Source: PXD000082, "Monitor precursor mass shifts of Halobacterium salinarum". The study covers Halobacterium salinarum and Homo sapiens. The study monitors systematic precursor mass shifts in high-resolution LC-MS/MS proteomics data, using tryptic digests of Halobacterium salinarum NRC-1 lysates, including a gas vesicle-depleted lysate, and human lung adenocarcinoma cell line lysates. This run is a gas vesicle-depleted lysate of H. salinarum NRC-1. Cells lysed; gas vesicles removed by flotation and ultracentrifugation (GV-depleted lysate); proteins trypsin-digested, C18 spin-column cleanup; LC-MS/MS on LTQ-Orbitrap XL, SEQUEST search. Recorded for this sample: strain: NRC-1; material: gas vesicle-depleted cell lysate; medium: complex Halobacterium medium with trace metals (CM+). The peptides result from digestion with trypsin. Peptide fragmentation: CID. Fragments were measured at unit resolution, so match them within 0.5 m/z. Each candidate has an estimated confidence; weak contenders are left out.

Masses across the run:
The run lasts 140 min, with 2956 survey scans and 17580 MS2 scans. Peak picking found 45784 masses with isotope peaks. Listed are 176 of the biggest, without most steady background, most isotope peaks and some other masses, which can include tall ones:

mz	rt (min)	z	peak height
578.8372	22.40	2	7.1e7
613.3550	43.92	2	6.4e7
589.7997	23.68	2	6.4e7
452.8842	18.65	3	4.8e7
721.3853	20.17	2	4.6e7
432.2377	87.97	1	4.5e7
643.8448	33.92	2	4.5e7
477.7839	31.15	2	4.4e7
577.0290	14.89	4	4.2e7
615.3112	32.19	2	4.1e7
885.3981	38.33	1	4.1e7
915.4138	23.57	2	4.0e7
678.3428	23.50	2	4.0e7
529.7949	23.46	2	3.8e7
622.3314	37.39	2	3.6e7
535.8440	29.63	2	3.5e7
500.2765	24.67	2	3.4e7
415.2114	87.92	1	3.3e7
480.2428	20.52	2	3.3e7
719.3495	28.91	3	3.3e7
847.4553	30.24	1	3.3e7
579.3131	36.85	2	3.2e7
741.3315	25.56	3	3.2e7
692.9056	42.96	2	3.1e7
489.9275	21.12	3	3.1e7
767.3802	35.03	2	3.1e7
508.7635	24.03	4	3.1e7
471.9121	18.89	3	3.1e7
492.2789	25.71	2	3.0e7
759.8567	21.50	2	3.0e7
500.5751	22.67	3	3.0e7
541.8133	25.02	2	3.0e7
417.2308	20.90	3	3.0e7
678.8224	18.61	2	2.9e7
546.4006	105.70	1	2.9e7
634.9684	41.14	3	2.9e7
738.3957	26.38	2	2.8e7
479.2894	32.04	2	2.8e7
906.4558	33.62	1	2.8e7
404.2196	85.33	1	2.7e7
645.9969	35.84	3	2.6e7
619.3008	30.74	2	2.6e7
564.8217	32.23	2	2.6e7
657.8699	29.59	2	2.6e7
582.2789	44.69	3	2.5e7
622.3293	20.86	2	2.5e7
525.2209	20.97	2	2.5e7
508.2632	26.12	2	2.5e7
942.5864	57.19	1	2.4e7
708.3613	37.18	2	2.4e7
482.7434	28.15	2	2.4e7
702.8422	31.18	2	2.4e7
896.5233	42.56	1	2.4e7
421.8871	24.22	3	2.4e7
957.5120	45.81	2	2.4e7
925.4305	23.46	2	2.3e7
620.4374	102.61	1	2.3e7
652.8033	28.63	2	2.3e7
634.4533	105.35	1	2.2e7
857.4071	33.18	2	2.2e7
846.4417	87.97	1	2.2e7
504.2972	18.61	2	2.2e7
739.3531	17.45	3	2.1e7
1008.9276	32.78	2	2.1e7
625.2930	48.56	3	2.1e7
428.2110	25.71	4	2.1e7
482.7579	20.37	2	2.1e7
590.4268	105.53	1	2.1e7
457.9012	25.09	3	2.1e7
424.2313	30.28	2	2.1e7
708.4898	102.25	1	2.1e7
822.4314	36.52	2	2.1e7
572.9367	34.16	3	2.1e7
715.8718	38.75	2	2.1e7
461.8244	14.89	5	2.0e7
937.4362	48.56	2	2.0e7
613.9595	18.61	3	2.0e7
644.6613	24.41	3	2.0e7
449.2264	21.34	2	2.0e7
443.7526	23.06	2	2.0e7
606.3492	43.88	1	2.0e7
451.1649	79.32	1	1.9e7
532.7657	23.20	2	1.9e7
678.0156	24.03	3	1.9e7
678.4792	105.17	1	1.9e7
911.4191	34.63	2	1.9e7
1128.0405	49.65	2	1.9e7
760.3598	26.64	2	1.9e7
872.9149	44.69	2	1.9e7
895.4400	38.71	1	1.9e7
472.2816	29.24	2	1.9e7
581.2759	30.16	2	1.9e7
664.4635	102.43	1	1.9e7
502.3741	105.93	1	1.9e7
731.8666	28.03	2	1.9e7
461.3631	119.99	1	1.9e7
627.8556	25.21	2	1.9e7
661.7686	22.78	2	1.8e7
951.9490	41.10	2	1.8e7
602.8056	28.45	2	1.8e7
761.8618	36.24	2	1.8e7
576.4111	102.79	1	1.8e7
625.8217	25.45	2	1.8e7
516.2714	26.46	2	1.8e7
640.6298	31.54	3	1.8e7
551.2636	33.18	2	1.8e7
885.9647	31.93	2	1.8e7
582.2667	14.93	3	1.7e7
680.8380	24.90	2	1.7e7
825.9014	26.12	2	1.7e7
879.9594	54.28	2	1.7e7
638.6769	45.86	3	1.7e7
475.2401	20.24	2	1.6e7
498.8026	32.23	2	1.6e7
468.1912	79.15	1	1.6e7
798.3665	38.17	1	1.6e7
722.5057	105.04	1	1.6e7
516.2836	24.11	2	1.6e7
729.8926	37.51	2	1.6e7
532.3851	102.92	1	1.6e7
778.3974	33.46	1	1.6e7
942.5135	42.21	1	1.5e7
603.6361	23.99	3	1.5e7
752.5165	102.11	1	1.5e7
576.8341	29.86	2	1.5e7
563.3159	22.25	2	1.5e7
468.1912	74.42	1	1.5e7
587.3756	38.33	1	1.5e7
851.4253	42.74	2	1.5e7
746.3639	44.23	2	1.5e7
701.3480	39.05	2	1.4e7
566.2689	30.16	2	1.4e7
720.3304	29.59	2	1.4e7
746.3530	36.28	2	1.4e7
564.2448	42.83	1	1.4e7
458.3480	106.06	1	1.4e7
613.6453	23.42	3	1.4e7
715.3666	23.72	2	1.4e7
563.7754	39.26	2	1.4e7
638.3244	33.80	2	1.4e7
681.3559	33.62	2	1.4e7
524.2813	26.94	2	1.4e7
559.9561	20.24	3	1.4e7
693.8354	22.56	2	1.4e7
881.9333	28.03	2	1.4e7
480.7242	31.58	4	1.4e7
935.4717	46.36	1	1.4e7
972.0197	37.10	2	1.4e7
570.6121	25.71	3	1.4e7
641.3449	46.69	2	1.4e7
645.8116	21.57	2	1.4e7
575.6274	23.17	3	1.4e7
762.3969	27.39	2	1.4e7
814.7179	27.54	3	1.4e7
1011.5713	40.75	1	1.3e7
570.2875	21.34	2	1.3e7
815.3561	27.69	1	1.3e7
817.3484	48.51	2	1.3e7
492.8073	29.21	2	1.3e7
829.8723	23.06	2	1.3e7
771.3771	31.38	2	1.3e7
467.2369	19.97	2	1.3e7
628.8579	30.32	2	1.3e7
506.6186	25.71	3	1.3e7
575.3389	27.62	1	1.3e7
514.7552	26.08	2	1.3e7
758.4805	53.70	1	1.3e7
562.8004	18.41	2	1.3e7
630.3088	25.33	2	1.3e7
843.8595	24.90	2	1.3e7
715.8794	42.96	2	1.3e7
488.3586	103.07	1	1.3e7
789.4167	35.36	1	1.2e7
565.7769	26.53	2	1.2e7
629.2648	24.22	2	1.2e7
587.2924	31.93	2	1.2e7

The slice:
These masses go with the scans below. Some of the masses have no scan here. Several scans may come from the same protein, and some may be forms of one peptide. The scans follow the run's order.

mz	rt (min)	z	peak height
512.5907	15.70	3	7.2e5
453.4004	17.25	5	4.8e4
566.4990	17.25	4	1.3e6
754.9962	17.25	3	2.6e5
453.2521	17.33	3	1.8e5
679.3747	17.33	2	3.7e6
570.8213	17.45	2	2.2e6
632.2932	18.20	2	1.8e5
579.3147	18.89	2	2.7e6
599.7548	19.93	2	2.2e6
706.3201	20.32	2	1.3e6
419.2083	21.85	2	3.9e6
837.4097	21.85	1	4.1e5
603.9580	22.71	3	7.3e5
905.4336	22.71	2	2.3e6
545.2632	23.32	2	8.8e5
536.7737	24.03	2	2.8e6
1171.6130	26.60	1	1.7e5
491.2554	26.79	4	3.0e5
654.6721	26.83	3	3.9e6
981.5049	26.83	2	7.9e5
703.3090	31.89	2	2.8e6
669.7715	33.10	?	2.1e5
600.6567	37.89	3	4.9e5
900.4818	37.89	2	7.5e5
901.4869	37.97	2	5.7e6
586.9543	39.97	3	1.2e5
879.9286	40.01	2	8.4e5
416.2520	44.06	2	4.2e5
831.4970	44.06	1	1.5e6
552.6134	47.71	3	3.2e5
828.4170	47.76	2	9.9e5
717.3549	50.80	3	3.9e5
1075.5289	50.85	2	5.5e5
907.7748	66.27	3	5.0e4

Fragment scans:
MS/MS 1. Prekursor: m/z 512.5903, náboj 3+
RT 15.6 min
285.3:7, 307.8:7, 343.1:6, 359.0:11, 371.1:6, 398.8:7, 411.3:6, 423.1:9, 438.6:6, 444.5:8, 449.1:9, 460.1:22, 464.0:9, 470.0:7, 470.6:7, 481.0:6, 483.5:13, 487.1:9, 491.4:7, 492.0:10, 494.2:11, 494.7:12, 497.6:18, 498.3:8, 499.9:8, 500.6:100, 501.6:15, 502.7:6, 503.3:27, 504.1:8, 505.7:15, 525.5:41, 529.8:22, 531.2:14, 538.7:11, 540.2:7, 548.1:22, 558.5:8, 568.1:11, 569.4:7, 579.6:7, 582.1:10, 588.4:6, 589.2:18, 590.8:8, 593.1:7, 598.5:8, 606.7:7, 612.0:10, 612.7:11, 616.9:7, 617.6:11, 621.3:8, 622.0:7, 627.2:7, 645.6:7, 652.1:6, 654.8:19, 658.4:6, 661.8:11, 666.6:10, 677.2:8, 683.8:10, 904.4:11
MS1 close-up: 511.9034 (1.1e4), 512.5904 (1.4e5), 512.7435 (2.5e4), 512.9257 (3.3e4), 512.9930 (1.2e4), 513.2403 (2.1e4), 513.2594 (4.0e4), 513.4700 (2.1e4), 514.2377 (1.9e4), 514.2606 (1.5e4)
Fragment matches:
359.0,y3
460.1,y4
531.2,y5
423.1,b3
621.3,b5
904.4,b8
503.3,b9(2+)
538.7,b10(2+)
589.2,b11(2+)
494.2,b9-H2O(2+)
529.8,b10-H2O(2+)
Proposed peptide: WVHPTPDATATPSR [30%]
Source protein: N-acetyltransferase domain-containing protein (VNG_1845C, Q9HP19), if the peptide is right

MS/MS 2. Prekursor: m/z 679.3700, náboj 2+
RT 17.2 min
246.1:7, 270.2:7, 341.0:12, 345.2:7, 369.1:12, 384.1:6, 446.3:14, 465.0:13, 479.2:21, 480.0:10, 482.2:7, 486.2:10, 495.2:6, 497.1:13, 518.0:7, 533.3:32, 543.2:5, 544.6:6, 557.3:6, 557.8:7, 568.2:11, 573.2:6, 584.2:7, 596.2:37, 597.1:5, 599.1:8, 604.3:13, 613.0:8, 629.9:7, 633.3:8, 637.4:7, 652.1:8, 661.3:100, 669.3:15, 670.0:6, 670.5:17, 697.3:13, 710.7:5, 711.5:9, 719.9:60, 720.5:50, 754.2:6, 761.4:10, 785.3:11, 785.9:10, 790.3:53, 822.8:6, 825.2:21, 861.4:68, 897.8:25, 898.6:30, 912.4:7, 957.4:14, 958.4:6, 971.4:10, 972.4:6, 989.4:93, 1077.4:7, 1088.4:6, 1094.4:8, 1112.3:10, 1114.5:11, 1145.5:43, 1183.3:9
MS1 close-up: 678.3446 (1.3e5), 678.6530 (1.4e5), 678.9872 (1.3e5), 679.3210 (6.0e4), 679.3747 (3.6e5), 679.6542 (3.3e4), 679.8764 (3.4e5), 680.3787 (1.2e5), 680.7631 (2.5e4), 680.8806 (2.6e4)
Fragment matches:
246.1,y2
345.2,y3
446.3,y4
533.3,y5
604.3,y6
661.3,y7
790.3,y8
861.4,y9
989.4,y10
495.2,y10(2+)
1088.4,y11
544.6,y11(2+)
1145.5,y12
573.2,y12(2+)
629.9,y13(2+)
270.2,b3
369.1,b4
497.1,b5
568.2,b6
697.3,b7
912.4,b10
971.4,y10-H2O
486.2,y10-H2O(2+)
479.2,b5-H2O
669.3,a7
670.5,precursor-H2O(2+)
Proposed peptide: VIGVQAEGASTVAR [90%]
Source protein: threonine ammonia-lyase (iluA, Q9HNH6)

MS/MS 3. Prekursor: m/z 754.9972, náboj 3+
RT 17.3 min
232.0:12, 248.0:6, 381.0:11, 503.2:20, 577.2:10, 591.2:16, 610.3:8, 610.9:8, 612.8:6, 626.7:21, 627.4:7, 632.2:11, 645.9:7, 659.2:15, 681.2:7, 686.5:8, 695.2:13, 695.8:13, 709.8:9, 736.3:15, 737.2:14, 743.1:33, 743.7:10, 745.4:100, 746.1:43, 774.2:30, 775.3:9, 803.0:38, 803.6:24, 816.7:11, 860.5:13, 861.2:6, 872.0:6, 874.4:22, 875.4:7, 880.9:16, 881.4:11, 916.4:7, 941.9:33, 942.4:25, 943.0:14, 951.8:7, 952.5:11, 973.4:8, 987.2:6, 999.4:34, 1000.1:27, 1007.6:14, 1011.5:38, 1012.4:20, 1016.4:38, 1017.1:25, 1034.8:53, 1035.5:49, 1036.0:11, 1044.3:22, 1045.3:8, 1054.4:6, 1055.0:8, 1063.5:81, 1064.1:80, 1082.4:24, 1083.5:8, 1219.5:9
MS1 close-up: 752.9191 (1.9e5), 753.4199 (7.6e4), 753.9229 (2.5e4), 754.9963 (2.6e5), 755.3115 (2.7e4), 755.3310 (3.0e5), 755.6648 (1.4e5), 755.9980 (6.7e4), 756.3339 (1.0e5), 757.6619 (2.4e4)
Fragment matches:
232.0,y2
503.2,y5
632.2,y6
745.4,y7
874.4,y8
1011.5,y9
1082.4,y10
1219.5,y11
610.3,y11(2+)
645.9,y12(2+)
709.8,y13(2+)
803.0,y15(2+)
860.5,y16(2+)
941.9,y17(2+)
999.4,y18(2+)
1034.8,y19(2+)
1063.5,y20(2+)
381.0,b4
659.2,b6
774.2,b7
973.4,b9
1044.3,b10
591.2,b11(2+)
626.7,b12(2+)
695.2,b13(2+)
816.7,b15(2+)
880.9,b16(2+)
916.4,b17(2+)
951.8,b18(2+)
1016.4,b19(2+)
736.3,y14-H2O(2+)
1054.4,y20-H2O(2+)
248.0,b3-H2O
872.0,b16-H2O(2+)
1007.6,b19-H2O(2+)
775.3,b7 iso1
875.4,y8 iso1
1012.4,y9 iso1
1045.3,b10 iso1
1083.5,y10 iso1
Proposed peptide: HGADYDDAQAHAHELEAAEGR [99%]
Source protein: threonine ammonia-lyase (iluA, Q9HNH6)

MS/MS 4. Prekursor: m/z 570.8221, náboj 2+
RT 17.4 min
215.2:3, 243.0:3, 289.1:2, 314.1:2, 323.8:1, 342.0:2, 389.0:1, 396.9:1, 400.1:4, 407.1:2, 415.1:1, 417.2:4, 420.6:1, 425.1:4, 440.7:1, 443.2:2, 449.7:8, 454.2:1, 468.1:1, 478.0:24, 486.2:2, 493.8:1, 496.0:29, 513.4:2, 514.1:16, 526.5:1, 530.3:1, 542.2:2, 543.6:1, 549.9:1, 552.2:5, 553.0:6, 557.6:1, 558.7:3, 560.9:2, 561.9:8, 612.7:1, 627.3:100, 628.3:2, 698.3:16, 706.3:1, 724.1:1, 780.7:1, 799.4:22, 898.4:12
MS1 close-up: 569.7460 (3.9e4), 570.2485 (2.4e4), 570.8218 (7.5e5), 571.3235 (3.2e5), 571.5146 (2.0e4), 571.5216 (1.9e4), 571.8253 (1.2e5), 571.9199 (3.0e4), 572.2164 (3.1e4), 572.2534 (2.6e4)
Fragment matches:
417.2,y3
627.3,y5
698.3,y6
799.4,y7
898.4,y8
449.7,y8(2+)
243.0,b2
443.2,b4
514.1,b5
425.1,b4-H2O
215.2,a2
561.9,precursor-H2O(2+)
628.3,y5 iso1
Proposed peptide: EIVTAPIQNR [99%]
Source protein: Transcription regulator (trh5, Q9HNV9)

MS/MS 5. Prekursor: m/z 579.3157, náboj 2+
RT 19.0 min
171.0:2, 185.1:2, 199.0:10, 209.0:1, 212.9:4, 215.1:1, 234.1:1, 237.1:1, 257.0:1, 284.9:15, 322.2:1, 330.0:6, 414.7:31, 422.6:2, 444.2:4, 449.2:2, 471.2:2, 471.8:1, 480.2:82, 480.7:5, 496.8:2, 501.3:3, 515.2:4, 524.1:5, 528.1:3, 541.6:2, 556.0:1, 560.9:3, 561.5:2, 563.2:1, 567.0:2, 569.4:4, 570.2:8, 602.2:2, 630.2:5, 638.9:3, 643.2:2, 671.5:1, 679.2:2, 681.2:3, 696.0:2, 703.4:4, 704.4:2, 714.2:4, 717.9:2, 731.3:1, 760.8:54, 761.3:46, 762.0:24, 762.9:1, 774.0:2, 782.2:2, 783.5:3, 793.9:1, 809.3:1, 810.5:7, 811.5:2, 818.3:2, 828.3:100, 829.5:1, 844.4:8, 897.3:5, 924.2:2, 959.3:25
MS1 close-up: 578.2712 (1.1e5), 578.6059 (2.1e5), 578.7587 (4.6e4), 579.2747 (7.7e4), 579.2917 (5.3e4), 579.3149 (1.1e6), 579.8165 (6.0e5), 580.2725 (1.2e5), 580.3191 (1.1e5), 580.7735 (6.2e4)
Fragment matches:
234.1,y2
444.2,y4
515.2,y5
602.2,y6
828.3,y8
414.7,y8(2+)
959.3,y9
480.2,y9(2+)
199.0,b2
570.2,precursor-H2O(2+)
829.5,y8 iso1
Proposed peptide: VVMPESAPISK [99%]
Source protein: threonine ammonia-lyase (iluA, Q9HNH6)

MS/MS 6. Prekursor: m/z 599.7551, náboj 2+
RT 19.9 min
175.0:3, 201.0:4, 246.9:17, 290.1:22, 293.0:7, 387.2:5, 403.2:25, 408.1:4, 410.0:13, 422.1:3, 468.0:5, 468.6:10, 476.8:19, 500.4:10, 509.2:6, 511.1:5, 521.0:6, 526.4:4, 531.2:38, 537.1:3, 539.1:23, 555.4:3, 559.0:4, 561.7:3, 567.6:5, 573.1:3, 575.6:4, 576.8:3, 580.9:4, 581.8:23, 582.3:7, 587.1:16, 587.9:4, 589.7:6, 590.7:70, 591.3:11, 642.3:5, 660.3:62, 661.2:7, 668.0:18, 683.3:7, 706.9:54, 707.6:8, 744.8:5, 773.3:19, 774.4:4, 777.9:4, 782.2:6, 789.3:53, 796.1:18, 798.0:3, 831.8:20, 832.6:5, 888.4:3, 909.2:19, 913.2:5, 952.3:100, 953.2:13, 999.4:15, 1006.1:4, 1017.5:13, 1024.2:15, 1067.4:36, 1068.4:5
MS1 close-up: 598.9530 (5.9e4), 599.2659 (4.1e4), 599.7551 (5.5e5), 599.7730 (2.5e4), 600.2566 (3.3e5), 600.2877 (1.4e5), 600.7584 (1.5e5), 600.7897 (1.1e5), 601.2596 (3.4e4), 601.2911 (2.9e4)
Fragment matches:
175.0,y1
290.1,y2
403.2,y3
531.2,y4
660.3,y5
789.3,y6
952.3,y7
476.8,y7(2+)
1067.4,y8
246.9,b2
410.0,b3
539.1,b4
668.0,b5
796.1,b6
909.2,b7
1024.2,b8
642.3,y5-H2O
521.0,b4-H2O
511.1,a4
590.7,precursor-H2O(2+)
661.2,y5 iso1
953.2,y7 iso1
1068.4,y8 iso1
Proposed peptide: MDYEEQLDR [99%]
Source protein: Translation initiation factor 2 subunit beta (eif2b, Q9HQ97)

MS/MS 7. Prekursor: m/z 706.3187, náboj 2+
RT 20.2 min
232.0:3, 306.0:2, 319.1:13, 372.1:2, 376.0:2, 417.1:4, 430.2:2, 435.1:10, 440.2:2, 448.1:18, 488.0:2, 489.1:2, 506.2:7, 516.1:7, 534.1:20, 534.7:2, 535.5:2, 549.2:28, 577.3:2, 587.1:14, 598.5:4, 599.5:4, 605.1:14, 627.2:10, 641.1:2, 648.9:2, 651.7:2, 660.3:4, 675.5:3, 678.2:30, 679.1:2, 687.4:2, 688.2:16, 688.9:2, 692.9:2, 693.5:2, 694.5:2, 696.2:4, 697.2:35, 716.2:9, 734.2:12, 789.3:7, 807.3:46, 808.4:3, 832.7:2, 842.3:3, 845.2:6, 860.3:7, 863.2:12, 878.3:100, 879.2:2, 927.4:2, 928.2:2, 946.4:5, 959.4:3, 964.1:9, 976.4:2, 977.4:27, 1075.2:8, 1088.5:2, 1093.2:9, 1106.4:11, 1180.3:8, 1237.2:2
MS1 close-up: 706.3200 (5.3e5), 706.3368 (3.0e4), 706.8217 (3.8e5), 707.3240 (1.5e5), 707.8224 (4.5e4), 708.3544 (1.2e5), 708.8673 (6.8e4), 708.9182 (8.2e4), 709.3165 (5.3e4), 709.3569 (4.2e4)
Fragment matches:
232.0,y2
319.1,y3
448.1,y4
549.2,y5
678.2,y6
807.3,y7
878.3,y8
977.4,y9
489.1,y9(2+)
1106.4,y10
627.2,y11(2+)
306.0,b3
435.1,b4
534.1,b5
605.1,b6
734.2,b7
863.2,b8
964.1,b9
1093.2,b10
1180.3,b11
660.3,y6-H2O
789.3,y7-H2O
860.3,y8-H2O
959.4,y9-H2O
417.1,b4-H2O
516.1,b5-H2O
587.1,b6-H2O
716.2,b7-H2O
845.2,b8-H2O
946.4,b9-H2O
1075.2,b10-H2O
506.2,a5
697.2,precursor-H2O(2+)
679.1,y6 iso1
808.4,y7 iso1
879.2,y8 iso1
Proposed peptide: TGFEVAEETESGR [99%]
Source protein: glycine--tRNA ligase (glyS, Q9HMW7)

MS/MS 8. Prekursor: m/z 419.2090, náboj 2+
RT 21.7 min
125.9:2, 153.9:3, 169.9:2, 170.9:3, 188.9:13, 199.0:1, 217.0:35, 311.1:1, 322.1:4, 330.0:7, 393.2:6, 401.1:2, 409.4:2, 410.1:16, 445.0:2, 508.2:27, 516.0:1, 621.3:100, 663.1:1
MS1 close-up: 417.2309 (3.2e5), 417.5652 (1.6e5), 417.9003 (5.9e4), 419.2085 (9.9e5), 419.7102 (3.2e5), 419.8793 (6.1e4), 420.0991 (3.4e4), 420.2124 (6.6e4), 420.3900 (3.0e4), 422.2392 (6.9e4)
Fragment matches:
322.1,y2
393.2,y3
508.2,y4
621.3,y5
217.0,b2
330.0,b3
445.0,b4
516.0,b5
663.1,b6
199.0,b2-H2O
188.9,a2
410.1,precursor-H2O(2+)
Proposed peptide: SELDAFR [99%]
Source protein: Citrate synthase (citZ, Q9HNH4)

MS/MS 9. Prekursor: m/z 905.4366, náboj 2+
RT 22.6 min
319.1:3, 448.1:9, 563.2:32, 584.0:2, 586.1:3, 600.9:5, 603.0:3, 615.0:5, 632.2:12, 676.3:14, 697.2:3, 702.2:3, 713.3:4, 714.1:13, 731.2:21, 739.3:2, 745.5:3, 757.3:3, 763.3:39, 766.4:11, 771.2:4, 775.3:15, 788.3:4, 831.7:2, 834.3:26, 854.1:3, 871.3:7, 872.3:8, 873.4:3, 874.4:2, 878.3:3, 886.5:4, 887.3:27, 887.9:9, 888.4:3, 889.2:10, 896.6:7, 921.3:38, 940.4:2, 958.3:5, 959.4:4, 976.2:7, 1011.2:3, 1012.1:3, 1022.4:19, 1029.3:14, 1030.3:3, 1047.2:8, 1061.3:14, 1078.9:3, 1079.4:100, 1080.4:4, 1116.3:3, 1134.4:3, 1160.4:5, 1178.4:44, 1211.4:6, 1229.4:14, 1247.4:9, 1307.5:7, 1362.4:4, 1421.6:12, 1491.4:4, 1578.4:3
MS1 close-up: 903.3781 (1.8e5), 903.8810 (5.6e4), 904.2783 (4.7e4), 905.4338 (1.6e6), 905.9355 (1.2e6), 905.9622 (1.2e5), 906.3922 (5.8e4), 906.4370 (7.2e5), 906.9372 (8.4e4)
Fragment matches:
319.1,y3
448.1,y4
563.2,y5
676.3,y6
763.3,y7
834.3,y8
921.3,y9
1022.4,y10
1079.4,y11
1178.4,y12
1307.5,y13
1421.6,y14
775.3,y15(2+)
831.7,y16(2+)
632.2,b5
731.2,b6
788.3,b7
976.2,b9
1134.4,b11
1247.4,b12
1061.3,y11-H2O
1160.4,y12-H2O
766.4,y15-H2O(2+)
615.0,b5-NH3
713.3,b6-H2O
714.1,b6-NH3
771.2,b7-NH3
871.3,b8-H2O
872.3,b8-NH3
958.3,b9-H2O
1029.3,b10-H2O
1116.3,b11-H2O
1229.4,b12-H2O
873.4,b8-NH3 iso1
1080.4,y11 iso1
Proposed peptide: FLQNEVGTSASIDESGR [99%]
Source protein: Translation initiation factor 2 subunit beta (eif2b, Q9HQ97)

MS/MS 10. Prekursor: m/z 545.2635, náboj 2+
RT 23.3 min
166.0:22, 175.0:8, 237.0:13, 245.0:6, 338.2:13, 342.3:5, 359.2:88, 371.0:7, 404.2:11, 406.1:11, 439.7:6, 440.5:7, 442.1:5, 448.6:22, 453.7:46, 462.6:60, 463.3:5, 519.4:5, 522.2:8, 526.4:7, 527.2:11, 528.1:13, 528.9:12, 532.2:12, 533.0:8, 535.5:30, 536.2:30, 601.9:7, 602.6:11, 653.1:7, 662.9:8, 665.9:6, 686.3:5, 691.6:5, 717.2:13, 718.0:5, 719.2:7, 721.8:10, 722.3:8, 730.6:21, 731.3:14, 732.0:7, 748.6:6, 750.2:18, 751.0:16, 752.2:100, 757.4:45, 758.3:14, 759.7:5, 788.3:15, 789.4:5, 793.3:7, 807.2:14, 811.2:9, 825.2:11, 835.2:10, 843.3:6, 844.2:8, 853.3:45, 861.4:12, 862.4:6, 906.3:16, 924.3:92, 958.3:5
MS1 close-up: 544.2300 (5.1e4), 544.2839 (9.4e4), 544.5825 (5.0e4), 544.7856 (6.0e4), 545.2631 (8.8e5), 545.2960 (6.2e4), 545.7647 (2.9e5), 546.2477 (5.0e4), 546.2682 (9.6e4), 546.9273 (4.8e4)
Fragment matches:
166.0,y1
237.0,y2
338.2,y3
653.1,b6
752.2,b7
853.3,b8
924.3,b9
462.6,b9(2+)
958.3,y9-H2O
835.2,b8-H2O
906.3,b9-H2O
536.2,precursor-H2O(2+)
Proposed peptide: LSDHEAVTAF [98%]
Source protein: N-acetyltransferase domain-containing protein (VNG_1845C, Q9HP19)

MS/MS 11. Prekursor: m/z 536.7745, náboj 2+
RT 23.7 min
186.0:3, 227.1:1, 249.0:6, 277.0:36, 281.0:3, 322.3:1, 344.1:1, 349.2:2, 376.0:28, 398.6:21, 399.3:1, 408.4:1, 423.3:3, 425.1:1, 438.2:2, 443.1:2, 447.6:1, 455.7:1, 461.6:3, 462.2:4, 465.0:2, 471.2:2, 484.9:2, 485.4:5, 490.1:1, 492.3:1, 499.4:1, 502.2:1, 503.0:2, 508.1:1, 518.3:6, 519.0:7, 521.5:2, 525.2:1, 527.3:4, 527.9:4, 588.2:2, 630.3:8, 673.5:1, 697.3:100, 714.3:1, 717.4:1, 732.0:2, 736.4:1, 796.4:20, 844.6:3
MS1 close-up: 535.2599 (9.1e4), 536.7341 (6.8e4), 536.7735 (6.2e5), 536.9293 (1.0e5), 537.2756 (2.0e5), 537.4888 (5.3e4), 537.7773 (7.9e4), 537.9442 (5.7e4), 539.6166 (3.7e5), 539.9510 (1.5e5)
Fragment matches:
697.3,y6
796.4,y7
398.6,y7(2+)
277.0,b2
376.0,b3
249.0,a2
Proposed peptide: FEVPDPNVR [55%]
Source protein: Translation initiation factor 2 subunit beta (eif2b, Q9HQ97), if the peptide is right

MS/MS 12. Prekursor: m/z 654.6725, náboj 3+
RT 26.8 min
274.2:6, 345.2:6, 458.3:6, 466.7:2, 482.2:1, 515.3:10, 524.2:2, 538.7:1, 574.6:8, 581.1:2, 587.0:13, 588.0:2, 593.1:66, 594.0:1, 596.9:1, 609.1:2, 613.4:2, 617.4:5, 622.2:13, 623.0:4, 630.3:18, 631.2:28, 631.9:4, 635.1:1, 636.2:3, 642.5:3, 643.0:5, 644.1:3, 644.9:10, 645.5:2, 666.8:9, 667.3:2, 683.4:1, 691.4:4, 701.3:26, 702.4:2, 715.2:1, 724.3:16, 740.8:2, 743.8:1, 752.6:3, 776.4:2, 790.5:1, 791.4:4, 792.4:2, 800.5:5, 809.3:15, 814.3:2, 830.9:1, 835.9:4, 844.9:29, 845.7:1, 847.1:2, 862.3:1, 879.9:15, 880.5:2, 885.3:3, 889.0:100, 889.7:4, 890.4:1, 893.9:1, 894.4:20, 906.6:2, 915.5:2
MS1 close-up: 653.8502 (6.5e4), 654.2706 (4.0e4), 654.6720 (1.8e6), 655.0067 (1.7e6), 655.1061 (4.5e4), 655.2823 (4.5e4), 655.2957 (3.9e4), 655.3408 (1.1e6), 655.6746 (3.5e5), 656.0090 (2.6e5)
Fragment matches:
274.2,y2
345.2,y3
515.3,y5
630.3,y6
701.3,y7
691.4,y13(2+)
889.0,y17(2+)
593.1,y17(3+)
524.2,b10(2+)
631.2,b12(2+)
666.8,b13(2+)
724.3,b14(2+)
809.3,b16(2+)
844.9,b17(2+)
894.4,b18(2+)
879.9,y17-H2O(2+)
622.2,b12-H2O(2+)
835.9,b17-H2O(2+)
702.4,y7 iso1
Proposed peptide: GQPQAVDHVDTIADGIAVR [99%]
Source protein: threonine ammonia-lyase (iluA, Q9HNH6)

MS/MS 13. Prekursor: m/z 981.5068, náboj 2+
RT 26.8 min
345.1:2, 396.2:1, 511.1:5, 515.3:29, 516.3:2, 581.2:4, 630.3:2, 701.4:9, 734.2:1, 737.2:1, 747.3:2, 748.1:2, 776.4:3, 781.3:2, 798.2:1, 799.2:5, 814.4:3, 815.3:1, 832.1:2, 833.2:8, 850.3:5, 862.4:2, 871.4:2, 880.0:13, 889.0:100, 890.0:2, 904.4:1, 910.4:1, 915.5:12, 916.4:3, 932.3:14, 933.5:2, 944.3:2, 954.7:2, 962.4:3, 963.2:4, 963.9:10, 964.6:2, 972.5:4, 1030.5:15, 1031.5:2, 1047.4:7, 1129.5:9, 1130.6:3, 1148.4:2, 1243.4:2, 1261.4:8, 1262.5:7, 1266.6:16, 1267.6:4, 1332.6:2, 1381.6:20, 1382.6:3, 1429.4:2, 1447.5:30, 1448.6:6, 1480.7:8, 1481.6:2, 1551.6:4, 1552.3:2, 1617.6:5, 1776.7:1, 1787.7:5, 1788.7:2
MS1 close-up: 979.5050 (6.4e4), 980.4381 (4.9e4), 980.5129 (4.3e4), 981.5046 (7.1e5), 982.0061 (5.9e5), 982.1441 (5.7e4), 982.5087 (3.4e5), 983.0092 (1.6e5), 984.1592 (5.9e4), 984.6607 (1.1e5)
The same neutral mass as scan 12, at another charge and at about the same time. Shared peaks include that scan's y3, y5, y6, y7 and y17(2+).
Fragment matches:
345.1,y3
515.3,y5
630.3,y6
701.4,y7
814.4,y8
915.5,y9
1030.5,y10
1129.5,y11
1266.6,y12
1381.6,y13
1480.7,y14
1551.6,y15
776.4,y15(2+)
889.0,y17(2+)
581.2,b6
833.2,b8
932.3,b9
1047.4,b10
1148.4,b11
1261.4,b12
1332.6,b13
1447.5,b14
1617.6,b16
1787.7,b18
880.0,y17-H2O(2+)
1243.4,b12-H2O
1429.4,b14-H2O
972.5,precursor-H2O(2+)
516.3,y5 iso1
916.4,y9 iso1
933.5,b9 iso1
1031.5,y10 iso1
1130.6,y11 iso1
1262.5,b12 iso1
1267.6,y12 iso1
1382.6,y13 iso1
1448.6,b14 iso1
1481.6,y14 iso1
1788.7,b18 iso1
Proposed peptide: GQPQAVDHVDTIADGIAVR [99%]
Source protein: threonine ammonia-lyase (iluA, Q9HNH6)

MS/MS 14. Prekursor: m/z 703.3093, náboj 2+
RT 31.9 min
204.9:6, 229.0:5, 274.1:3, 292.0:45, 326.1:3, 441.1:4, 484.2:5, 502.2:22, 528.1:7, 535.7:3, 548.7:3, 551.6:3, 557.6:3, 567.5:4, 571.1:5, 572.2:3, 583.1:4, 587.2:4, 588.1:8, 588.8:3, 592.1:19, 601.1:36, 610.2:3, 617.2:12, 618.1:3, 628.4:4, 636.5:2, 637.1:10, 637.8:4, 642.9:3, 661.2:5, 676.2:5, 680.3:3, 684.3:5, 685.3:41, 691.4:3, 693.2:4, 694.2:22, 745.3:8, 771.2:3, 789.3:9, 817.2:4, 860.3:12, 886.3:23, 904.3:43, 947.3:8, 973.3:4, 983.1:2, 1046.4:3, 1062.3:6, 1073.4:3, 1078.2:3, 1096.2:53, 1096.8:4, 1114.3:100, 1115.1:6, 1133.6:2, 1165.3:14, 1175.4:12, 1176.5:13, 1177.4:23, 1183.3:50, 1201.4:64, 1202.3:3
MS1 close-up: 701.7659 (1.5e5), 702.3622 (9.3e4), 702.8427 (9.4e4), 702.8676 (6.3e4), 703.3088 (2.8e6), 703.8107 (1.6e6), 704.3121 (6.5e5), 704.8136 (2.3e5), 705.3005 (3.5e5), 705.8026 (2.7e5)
Fragment matches:
204.9,y1
292.0,y2
502.2,y4
617.2,y5
745.3,y6
860.3,y7
947.3,y8
1177.4,y10
229.0,b2
661.2,b6
789.3,b7
904.3,b8
1114.3,b10
1201.4,b11
601.1,b11(2+)
274.1,y2-H2O
484.2,y4-H2O
326.1,b3-H2O
441.1,b4-H2O
528.1,b5-H2O
771.2,b7-H2O
886.3,b8-H2O
1183.3,b11-H2O
973.3,a9
694.2,precursor-H2O(2+)
618.1,y5 iso1
1202.3,b11 iso1
Proposed peptide: EVDDSDKDPLSW [99%]
Source protein: Citrate synthase (citZ, Q9HNH4)

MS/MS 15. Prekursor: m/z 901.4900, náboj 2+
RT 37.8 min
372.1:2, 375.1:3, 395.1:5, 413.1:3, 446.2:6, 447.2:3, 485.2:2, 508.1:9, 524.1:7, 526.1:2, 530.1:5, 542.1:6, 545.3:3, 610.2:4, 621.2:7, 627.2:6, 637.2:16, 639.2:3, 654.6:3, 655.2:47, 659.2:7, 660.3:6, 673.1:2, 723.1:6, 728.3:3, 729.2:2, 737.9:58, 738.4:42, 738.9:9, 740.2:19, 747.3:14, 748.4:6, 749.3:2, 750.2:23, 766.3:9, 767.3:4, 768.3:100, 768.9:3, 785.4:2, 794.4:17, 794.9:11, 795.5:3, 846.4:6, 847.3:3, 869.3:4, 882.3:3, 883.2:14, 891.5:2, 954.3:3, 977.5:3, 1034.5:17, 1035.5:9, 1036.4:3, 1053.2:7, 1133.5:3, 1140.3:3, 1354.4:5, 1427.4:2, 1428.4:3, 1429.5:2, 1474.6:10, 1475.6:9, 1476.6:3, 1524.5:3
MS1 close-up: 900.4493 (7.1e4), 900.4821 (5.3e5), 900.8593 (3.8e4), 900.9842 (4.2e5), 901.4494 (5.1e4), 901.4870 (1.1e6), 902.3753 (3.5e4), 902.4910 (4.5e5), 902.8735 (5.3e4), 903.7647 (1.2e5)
Fragment matches:
375.1,y3
446.2,y4
545.3,y5
747.3,y7
846.4,y8
977.5,y9
1034.5,y10
1133.5,y11
1474.6,y14
737.9,y14(2+)
794.4,y15(2+)
766.3,b7
954.3,b9
639.2,a6
891.5,precursor-H2O(2+)
767.3,b7 iso1
847.3,y8 iso1
1475.6,y14 iso1
Proposed peptide: VLLPEDVGMVSDVAVTR at M+2 [99%]
Source protein: N-acetyltransferase domain-containing protein (VNG_1845C, Q9HP19)

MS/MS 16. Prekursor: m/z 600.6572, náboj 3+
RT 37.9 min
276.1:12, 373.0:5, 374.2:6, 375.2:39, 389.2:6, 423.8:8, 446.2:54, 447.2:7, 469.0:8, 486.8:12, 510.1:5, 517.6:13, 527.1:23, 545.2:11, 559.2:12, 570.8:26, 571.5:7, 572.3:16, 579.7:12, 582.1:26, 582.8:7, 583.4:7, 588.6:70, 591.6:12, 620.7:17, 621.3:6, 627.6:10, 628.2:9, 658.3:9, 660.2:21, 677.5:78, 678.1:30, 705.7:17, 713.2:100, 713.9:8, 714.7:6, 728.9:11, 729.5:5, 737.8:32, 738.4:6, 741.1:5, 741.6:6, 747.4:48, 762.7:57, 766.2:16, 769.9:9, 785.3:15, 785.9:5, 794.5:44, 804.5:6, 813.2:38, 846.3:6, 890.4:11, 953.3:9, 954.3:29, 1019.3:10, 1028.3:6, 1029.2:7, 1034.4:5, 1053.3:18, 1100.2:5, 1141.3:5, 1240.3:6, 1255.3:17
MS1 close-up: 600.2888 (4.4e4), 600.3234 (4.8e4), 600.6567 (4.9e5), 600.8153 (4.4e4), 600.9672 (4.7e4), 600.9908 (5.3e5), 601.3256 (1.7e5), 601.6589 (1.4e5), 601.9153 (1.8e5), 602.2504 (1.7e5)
Fragment matches:
276.1,y2
375.2,y3
446.2,y4
545.2,y5
660.2,y6
747.4,y7
374.2,y7(2+)
846.3,y8
423.8,y8(2+)
1034.4,y10
517.6,y10(2+)
737.8,y14(2+)
794.5,y15(2+)
766.2,b7
954.3,b9
1053.3,b10
570.8,b11(2+)
1255.3,b12
628.2,b12(2+)
677.5,b13(2+)
713.2,b14(2+)
762.7,b15(2+)
813.2,b16(2+)
728.9,y14-H2O(2+)
785.3,y15-H2O(2+)
804.5,b16-H2O(2+)
527.1,b10(2+) or y5-H2O
447.2,y4 iso1
Proposed peptide: VLLPEDVGMVSDVAVTR [99%]
Source protein: N-acetyltransferase domain-containing protein (VNG_1845C, Q9HP19)

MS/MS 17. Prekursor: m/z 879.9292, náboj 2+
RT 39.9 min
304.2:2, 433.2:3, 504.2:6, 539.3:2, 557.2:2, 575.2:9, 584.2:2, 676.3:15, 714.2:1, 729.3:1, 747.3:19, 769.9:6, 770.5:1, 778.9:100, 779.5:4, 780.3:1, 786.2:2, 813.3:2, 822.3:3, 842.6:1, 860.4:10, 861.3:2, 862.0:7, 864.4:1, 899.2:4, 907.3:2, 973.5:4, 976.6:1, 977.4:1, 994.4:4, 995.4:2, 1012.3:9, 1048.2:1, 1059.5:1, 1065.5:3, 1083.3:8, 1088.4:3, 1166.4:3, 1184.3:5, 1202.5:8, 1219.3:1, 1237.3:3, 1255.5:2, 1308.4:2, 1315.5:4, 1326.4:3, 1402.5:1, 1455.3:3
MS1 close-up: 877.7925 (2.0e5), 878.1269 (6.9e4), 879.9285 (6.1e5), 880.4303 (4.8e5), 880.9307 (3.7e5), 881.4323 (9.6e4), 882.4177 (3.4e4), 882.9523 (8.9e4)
Fragment matches:
433.2,y3
504.2,y4
575.2,y5
676.3,y6
747.3,y7
860.4,y8
973.5,y9
1088.4,y10
1202.5,y11
1315.5,y12
778.9,y15(2+)
822.3,y16(2+)
786.2,b8
899.2,b9
1012.3,b10
1083.3,b11
1255.5,b13
1326.4,b14
769.9,y15-H2O(2+)
994.4,b10-H2O
1065.5,b11-H2O
1166.4,b12-H2O
1237.3,b13-H2O
861.3,y8 iso1
Proposed peptide: DSPGSLNDLLATAAEER [99%]
Source protein: threonine ammonia-lyase (iluA, Q9HNH6)

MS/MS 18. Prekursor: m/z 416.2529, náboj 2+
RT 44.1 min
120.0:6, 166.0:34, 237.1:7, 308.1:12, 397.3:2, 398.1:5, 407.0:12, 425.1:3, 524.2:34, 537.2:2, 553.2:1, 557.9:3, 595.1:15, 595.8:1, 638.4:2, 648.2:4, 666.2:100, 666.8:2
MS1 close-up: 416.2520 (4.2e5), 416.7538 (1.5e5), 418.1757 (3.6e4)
Fragment matches:
166.0,y1
237.1,y2
308.1,y3
425.1,b4
524.2,b5
595.1,b6
666.2,b7
648.2,b7-H2O
120.0,imm F
Proposed peptide: LPTIVAAF [99%]
Source protein: Citrate synthase (citZ, Q9HNH4)

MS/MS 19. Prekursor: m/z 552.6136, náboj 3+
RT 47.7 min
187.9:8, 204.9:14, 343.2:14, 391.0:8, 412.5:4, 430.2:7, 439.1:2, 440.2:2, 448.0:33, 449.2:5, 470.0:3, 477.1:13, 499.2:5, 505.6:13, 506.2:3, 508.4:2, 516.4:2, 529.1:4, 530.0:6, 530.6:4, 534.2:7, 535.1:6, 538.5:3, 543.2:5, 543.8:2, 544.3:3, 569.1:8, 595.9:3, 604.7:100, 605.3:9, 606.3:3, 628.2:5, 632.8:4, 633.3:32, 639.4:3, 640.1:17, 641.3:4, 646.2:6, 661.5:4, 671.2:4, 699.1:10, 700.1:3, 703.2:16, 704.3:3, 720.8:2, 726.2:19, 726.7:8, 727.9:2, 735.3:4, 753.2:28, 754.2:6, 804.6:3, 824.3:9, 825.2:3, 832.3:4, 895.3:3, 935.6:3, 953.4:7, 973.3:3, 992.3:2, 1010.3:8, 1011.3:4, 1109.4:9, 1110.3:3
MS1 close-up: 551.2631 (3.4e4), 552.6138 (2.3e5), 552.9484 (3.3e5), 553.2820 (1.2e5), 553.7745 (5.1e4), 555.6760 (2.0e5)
Fragment matches:
204.9,y1
391.0,y3
448.0,y4
646.2,y6
703.2,y7
832.3,y8
569.1,b5
640.1,b6
753.2,b7
824.3,b8
953.4,b9
477.1,b9(2+)
1010.3,b10
505.6,b10(2+)
1109.4,b11
604.7,b12(2+)
633.3,b13(2+)
726.2,b15(2+)
529.1,y5-H2O
628.2,y6-H2O
735.3,b7-H2O
992.3,b10-H2O
449.2,y4 iso1
641.3,b6 iso1
704.3,y7 iso1
754.2,b7 iso1
825.2,b8 iso1
1011.3,b10 iso1
1110.3,b11 iso1
Proposed peptide: LTPQEALAEGVVGGEW [99%]
Source protein: glycine--tRNA ligase (glyS, Q9HMW7)

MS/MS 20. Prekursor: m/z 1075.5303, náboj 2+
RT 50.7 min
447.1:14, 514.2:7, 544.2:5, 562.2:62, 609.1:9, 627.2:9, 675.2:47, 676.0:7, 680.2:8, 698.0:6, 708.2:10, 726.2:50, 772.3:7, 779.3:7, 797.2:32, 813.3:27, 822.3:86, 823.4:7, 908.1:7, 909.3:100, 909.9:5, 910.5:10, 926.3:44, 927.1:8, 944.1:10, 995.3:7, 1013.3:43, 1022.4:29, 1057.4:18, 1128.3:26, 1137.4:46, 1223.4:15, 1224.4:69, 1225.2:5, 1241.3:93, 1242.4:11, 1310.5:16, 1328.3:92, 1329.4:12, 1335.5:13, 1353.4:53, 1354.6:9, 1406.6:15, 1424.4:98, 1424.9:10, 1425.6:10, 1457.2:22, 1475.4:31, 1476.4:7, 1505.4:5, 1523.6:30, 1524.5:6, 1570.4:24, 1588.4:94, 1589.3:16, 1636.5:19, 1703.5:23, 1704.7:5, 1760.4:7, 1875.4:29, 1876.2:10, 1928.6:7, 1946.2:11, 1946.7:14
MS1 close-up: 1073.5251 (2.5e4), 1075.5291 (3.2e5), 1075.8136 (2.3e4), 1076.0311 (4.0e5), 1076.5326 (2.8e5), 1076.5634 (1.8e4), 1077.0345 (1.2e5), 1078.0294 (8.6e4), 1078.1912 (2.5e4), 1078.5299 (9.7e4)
Fragment matches:
447.1,y5
562.2,y6
675.2,y7
822.3,y8
909.3,y9
1022.4,y10
1137.4,y11
1224.4,y12
1353.4,y13
1424.4,y14
1523.6,y15
1636.5,y16
514.2,b5
627.2,b6
726.2,b7
797.2,b8
926.3,b9
1013.3,b10
1128.3,b11
1241.3,b12
1328.3,b13
1475.4,b14
1588.4,b15
1703.5,b16
1760.4,b17
1946.7,b19
1335.5,y13-H2O
1505.4,y15-H2O
609.1,b6-H2O
708.2,b7-H2O
779.3,b8-H2O
908.1,b9-H2O
995.3,b10-H2O
1223.4,b12-H2O
1310.5,b13-H2O
1570.4,b15-H2O
1928.6,b19-H2O
698.0,a7
823.4,y8 iso1
927.1,b9 iso1
1242.4,b12 iso1
1329.4,b13 iso1
1354.6,y13 iso1
1476.4,b14 iso1
1524.5,y15 iso1
1589.3,b15 iso1
Proposed peptide: GLEDVLVAESDLSFIDGDAGK [99%]
Source protein: Citrate synthase (citZ, Q9HNH4)

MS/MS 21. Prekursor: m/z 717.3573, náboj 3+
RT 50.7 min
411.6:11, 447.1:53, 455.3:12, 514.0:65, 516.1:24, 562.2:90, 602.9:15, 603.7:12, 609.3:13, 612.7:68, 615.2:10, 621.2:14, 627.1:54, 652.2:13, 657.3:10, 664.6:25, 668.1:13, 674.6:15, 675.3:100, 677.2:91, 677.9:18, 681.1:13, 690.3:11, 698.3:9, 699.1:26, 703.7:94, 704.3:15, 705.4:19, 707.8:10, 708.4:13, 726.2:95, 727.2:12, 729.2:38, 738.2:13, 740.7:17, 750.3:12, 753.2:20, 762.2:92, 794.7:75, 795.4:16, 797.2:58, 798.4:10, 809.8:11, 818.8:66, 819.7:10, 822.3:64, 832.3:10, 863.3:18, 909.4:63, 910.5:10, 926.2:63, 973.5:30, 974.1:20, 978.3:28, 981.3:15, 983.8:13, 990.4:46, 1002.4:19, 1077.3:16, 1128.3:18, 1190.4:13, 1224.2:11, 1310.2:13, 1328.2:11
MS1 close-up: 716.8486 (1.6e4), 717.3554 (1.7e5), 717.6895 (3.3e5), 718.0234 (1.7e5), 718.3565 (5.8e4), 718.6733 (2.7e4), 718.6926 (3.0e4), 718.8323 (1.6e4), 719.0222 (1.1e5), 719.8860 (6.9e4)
The same neutral mass as scan 20, at another charge and at about the same time. Recurring here: scan 20's b7, b8, b11, y5, y6, y7, y8 and y9.
Fragment matches:
447.1,y5
562.2,y6
675.3,y7
822.3,y8
411.6,y8(2+)
909.4,y9
455.3,y9(2+)
612.7,y12(2+)
677.2,y13(2+)
762.2,y15(2+)
818.8,y16(2+)
990.4,y19(2+)
514.0,b5
627.1,b6
726.2,b7
797.2,b8
1128.3,b11
621.2,b12(2+)
664.6,b13(2+)
738.2,b14(2+)
794.7,b15(2+)
974.1,b19(2+)
1002.4,b20(2+)
609.3,b6-H2O
729.2,b14-H2O(2+)
698.3,a7
926.2,y18(2+) or b9
727.2,b7 iso1
798.4,b8 iso1
910.5,y9 iso1
Proposed peptide: GLEDVLVAESDLSFIDGDAGK [99%]
Source protein: Citrate synthase (citZ, Q9HNH4)

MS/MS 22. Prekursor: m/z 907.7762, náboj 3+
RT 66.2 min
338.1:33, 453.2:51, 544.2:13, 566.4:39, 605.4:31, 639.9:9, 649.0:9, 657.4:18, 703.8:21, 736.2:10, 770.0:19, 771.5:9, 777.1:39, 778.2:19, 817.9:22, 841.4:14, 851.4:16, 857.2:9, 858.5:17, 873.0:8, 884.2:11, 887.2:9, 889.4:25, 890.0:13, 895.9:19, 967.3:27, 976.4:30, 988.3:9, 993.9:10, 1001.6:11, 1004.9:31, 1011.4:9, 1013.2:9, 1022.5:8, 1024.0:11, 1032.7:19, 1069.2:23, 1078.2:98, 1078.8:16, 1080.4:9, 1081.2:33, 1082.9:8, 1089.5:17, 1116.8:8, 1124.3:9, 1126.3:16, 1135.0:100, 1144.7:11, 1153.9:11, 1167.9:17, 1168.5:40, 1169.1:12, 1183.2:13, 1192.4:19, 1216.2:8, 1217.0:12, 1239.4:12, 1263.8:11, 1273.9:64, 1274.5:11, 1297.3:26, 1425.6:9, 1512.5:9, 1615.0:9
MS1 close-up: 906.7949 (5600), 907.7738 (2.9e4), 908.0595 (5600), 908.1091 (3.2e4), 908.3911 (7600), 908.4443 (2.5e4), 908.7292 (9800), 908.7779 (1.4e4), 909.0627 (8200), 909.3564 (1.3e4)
Fragment matches:
338.1,y2
453.2,y3
566.4,y4
736.2,y6
851.4,y7
1081.2,y9
605.4,y10(2+)
777.1,y13(2+)
976.4,y17(2+)
1089.5,y19(2+)
1153.9,y20(2+)
544.2,b5
657.4,b6
841.4,b8
1168.5,b11
1297.3,b12
1425.6,b13
1512.5,b14
1078.2,b20(2+)
1135.0,b21(2+)
1273.9,b23(2+)
817.9,y14-H2O(2+)
1024.0,y18-H2O(2+)
649.0,y11(2+) or b12(2+)
1192.4,b22(2+) or y10-NH3
Proposed peptide: DDALELIADLVEQSQTEDGLIDYR [99%]
Source protein: Homolog to autoinducer-2-degrading protein lsrG (VNG_6254C, Q9HHS4)

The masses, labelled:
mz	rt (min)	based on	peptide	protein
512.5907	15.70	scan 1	WVHPTPDATATPSR (only a guess)	N-acetyltransferase domain-containing protein (Q9HP19), if the peptide is right
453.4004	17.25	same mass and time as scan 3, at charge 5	HGADYDDAQAHAHELEAAEGR	iluA
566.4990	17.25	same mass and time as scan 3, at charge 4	HGADYDDAQAHAHELEAAEGR	iluA
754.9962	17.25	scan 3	HGADYDDAQAHAHELEAAEGR	iluA
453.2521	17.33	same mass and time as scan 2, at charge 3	VIGVQAEGASTVAR	iluA
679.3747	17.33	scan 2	VIGVQAEGASTVAR	iluA
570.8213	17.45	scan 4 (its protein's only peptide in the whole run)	EIVTAPIQNR	trh5 (rests on one peptide)
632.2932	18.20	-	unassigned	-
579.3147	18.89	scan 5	VVMPESAPISK	iluA
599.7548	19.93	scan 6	MDYEEQLDR	eif2b
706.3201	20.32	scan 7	TGFEVAEETESGR	glyS
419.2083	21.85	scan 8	SELDAFR	citZ
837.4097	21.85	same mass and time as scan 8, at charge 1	SELDAFR	citZ
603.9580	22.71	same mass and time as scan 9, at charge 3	FLQNEVGTSASIDESGR	eif2b
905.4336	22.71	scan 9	FLQNEVGTSASIDESGR	eif2b
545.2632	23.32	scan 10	LSDHEAVTAF	N-acetyltransferase domain-containing protein (Q9HP19)
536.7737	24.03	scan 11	FEVPDPNVR (uncertain)	eif2b, if the peptide is right
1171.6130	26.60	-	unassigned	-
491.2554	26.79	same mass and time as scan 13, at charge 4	GQPQAVDHVDTIADGIAVR	iluA
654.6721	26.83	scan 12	GQPQAVDHVDTIADGIAVR	iluA
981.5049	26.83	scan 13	GQPQAVDHVDTIADGIAVR	iluA
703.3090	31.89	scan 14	EVDDSDKDPLSW	citZ
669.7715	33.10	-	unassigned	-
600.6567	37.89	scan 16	VLLPEDVGMVSDVAVTR	N-acetyltransferase domain-containing protein (Q9HP19)
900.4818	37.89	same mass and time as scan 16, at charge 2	VLLPEDVGMVSDVAVTR	N-acetyltransferase domain-containing protein (Q9HP19)
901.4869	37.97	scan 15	VLLPEDVGMVSDVAVTR at M+2	N-acetyltransferase domain-containing protein (Q9HP19)
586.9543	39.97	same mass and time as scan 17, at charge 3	DSPGSLNDLLATAAEER	iluA
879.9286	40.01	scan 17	DSPGSLNDLLATAAEER	iluA
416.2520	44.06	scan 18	LPTIVAAF	citZ
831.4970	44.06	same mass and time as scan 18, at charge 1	LPTIVAAF	citZ
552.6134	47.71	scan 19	LTPQEALAEGVVGGEW	glyS
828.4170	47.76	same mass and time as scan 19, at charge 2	LTPQEALAEGVVGGEW	glyS
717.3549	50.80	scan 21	GLEDVLVAESDLSFIDGDAGK	citZ
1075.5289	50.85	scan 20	GLEDVLVAESDLSFIDGDAGK	citZ
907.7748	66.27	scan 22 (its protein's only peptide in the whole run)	DDALELIADLVEQSQTEDGLIDYR	Homolog to autoinducer-2-degrading protein lsrG (Q9HHS4) (rests on one peptide)

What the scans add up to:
- Scans 2, 3, 5, 12, 13 and 17: 5 peptides of threonine ammonia-lyase (iluA, Q9HNH6). These scans cover residues 181-191, 205-225, 283-296, 301-319 and 420-436 of its 495 residues.
- Scans 6 and 9: 2 peptides of Translation initiation factor 2 subunit beta (eif2b, Q9HQ97). These scans cover residues 1-9 and 60-76 of its 132 residues. Scan 11 may belong here too.
- Scans 7 and 19: 2 peptides of glycine--tRNA ligase (glyS, Q9HMW7). These scans cover residues 254-269 and 415-427 of its 576 residues.
- Scans 8, 14, 18, 20 and 21: 4 peptides of Citrate synthase (citZ, Q9HNH4). These scans cover residues 8-28, 61-67, 131-138 and 235-246 of its 376 residues.
- Scans 10, 15 and 16: 2 peptides of N-acetyltransferase domain-containing protein (VNG_1845C, Q9HP19). These scans cover residues 15-24 and 276-292 of its 313 residues. Scan 1 may belong here too.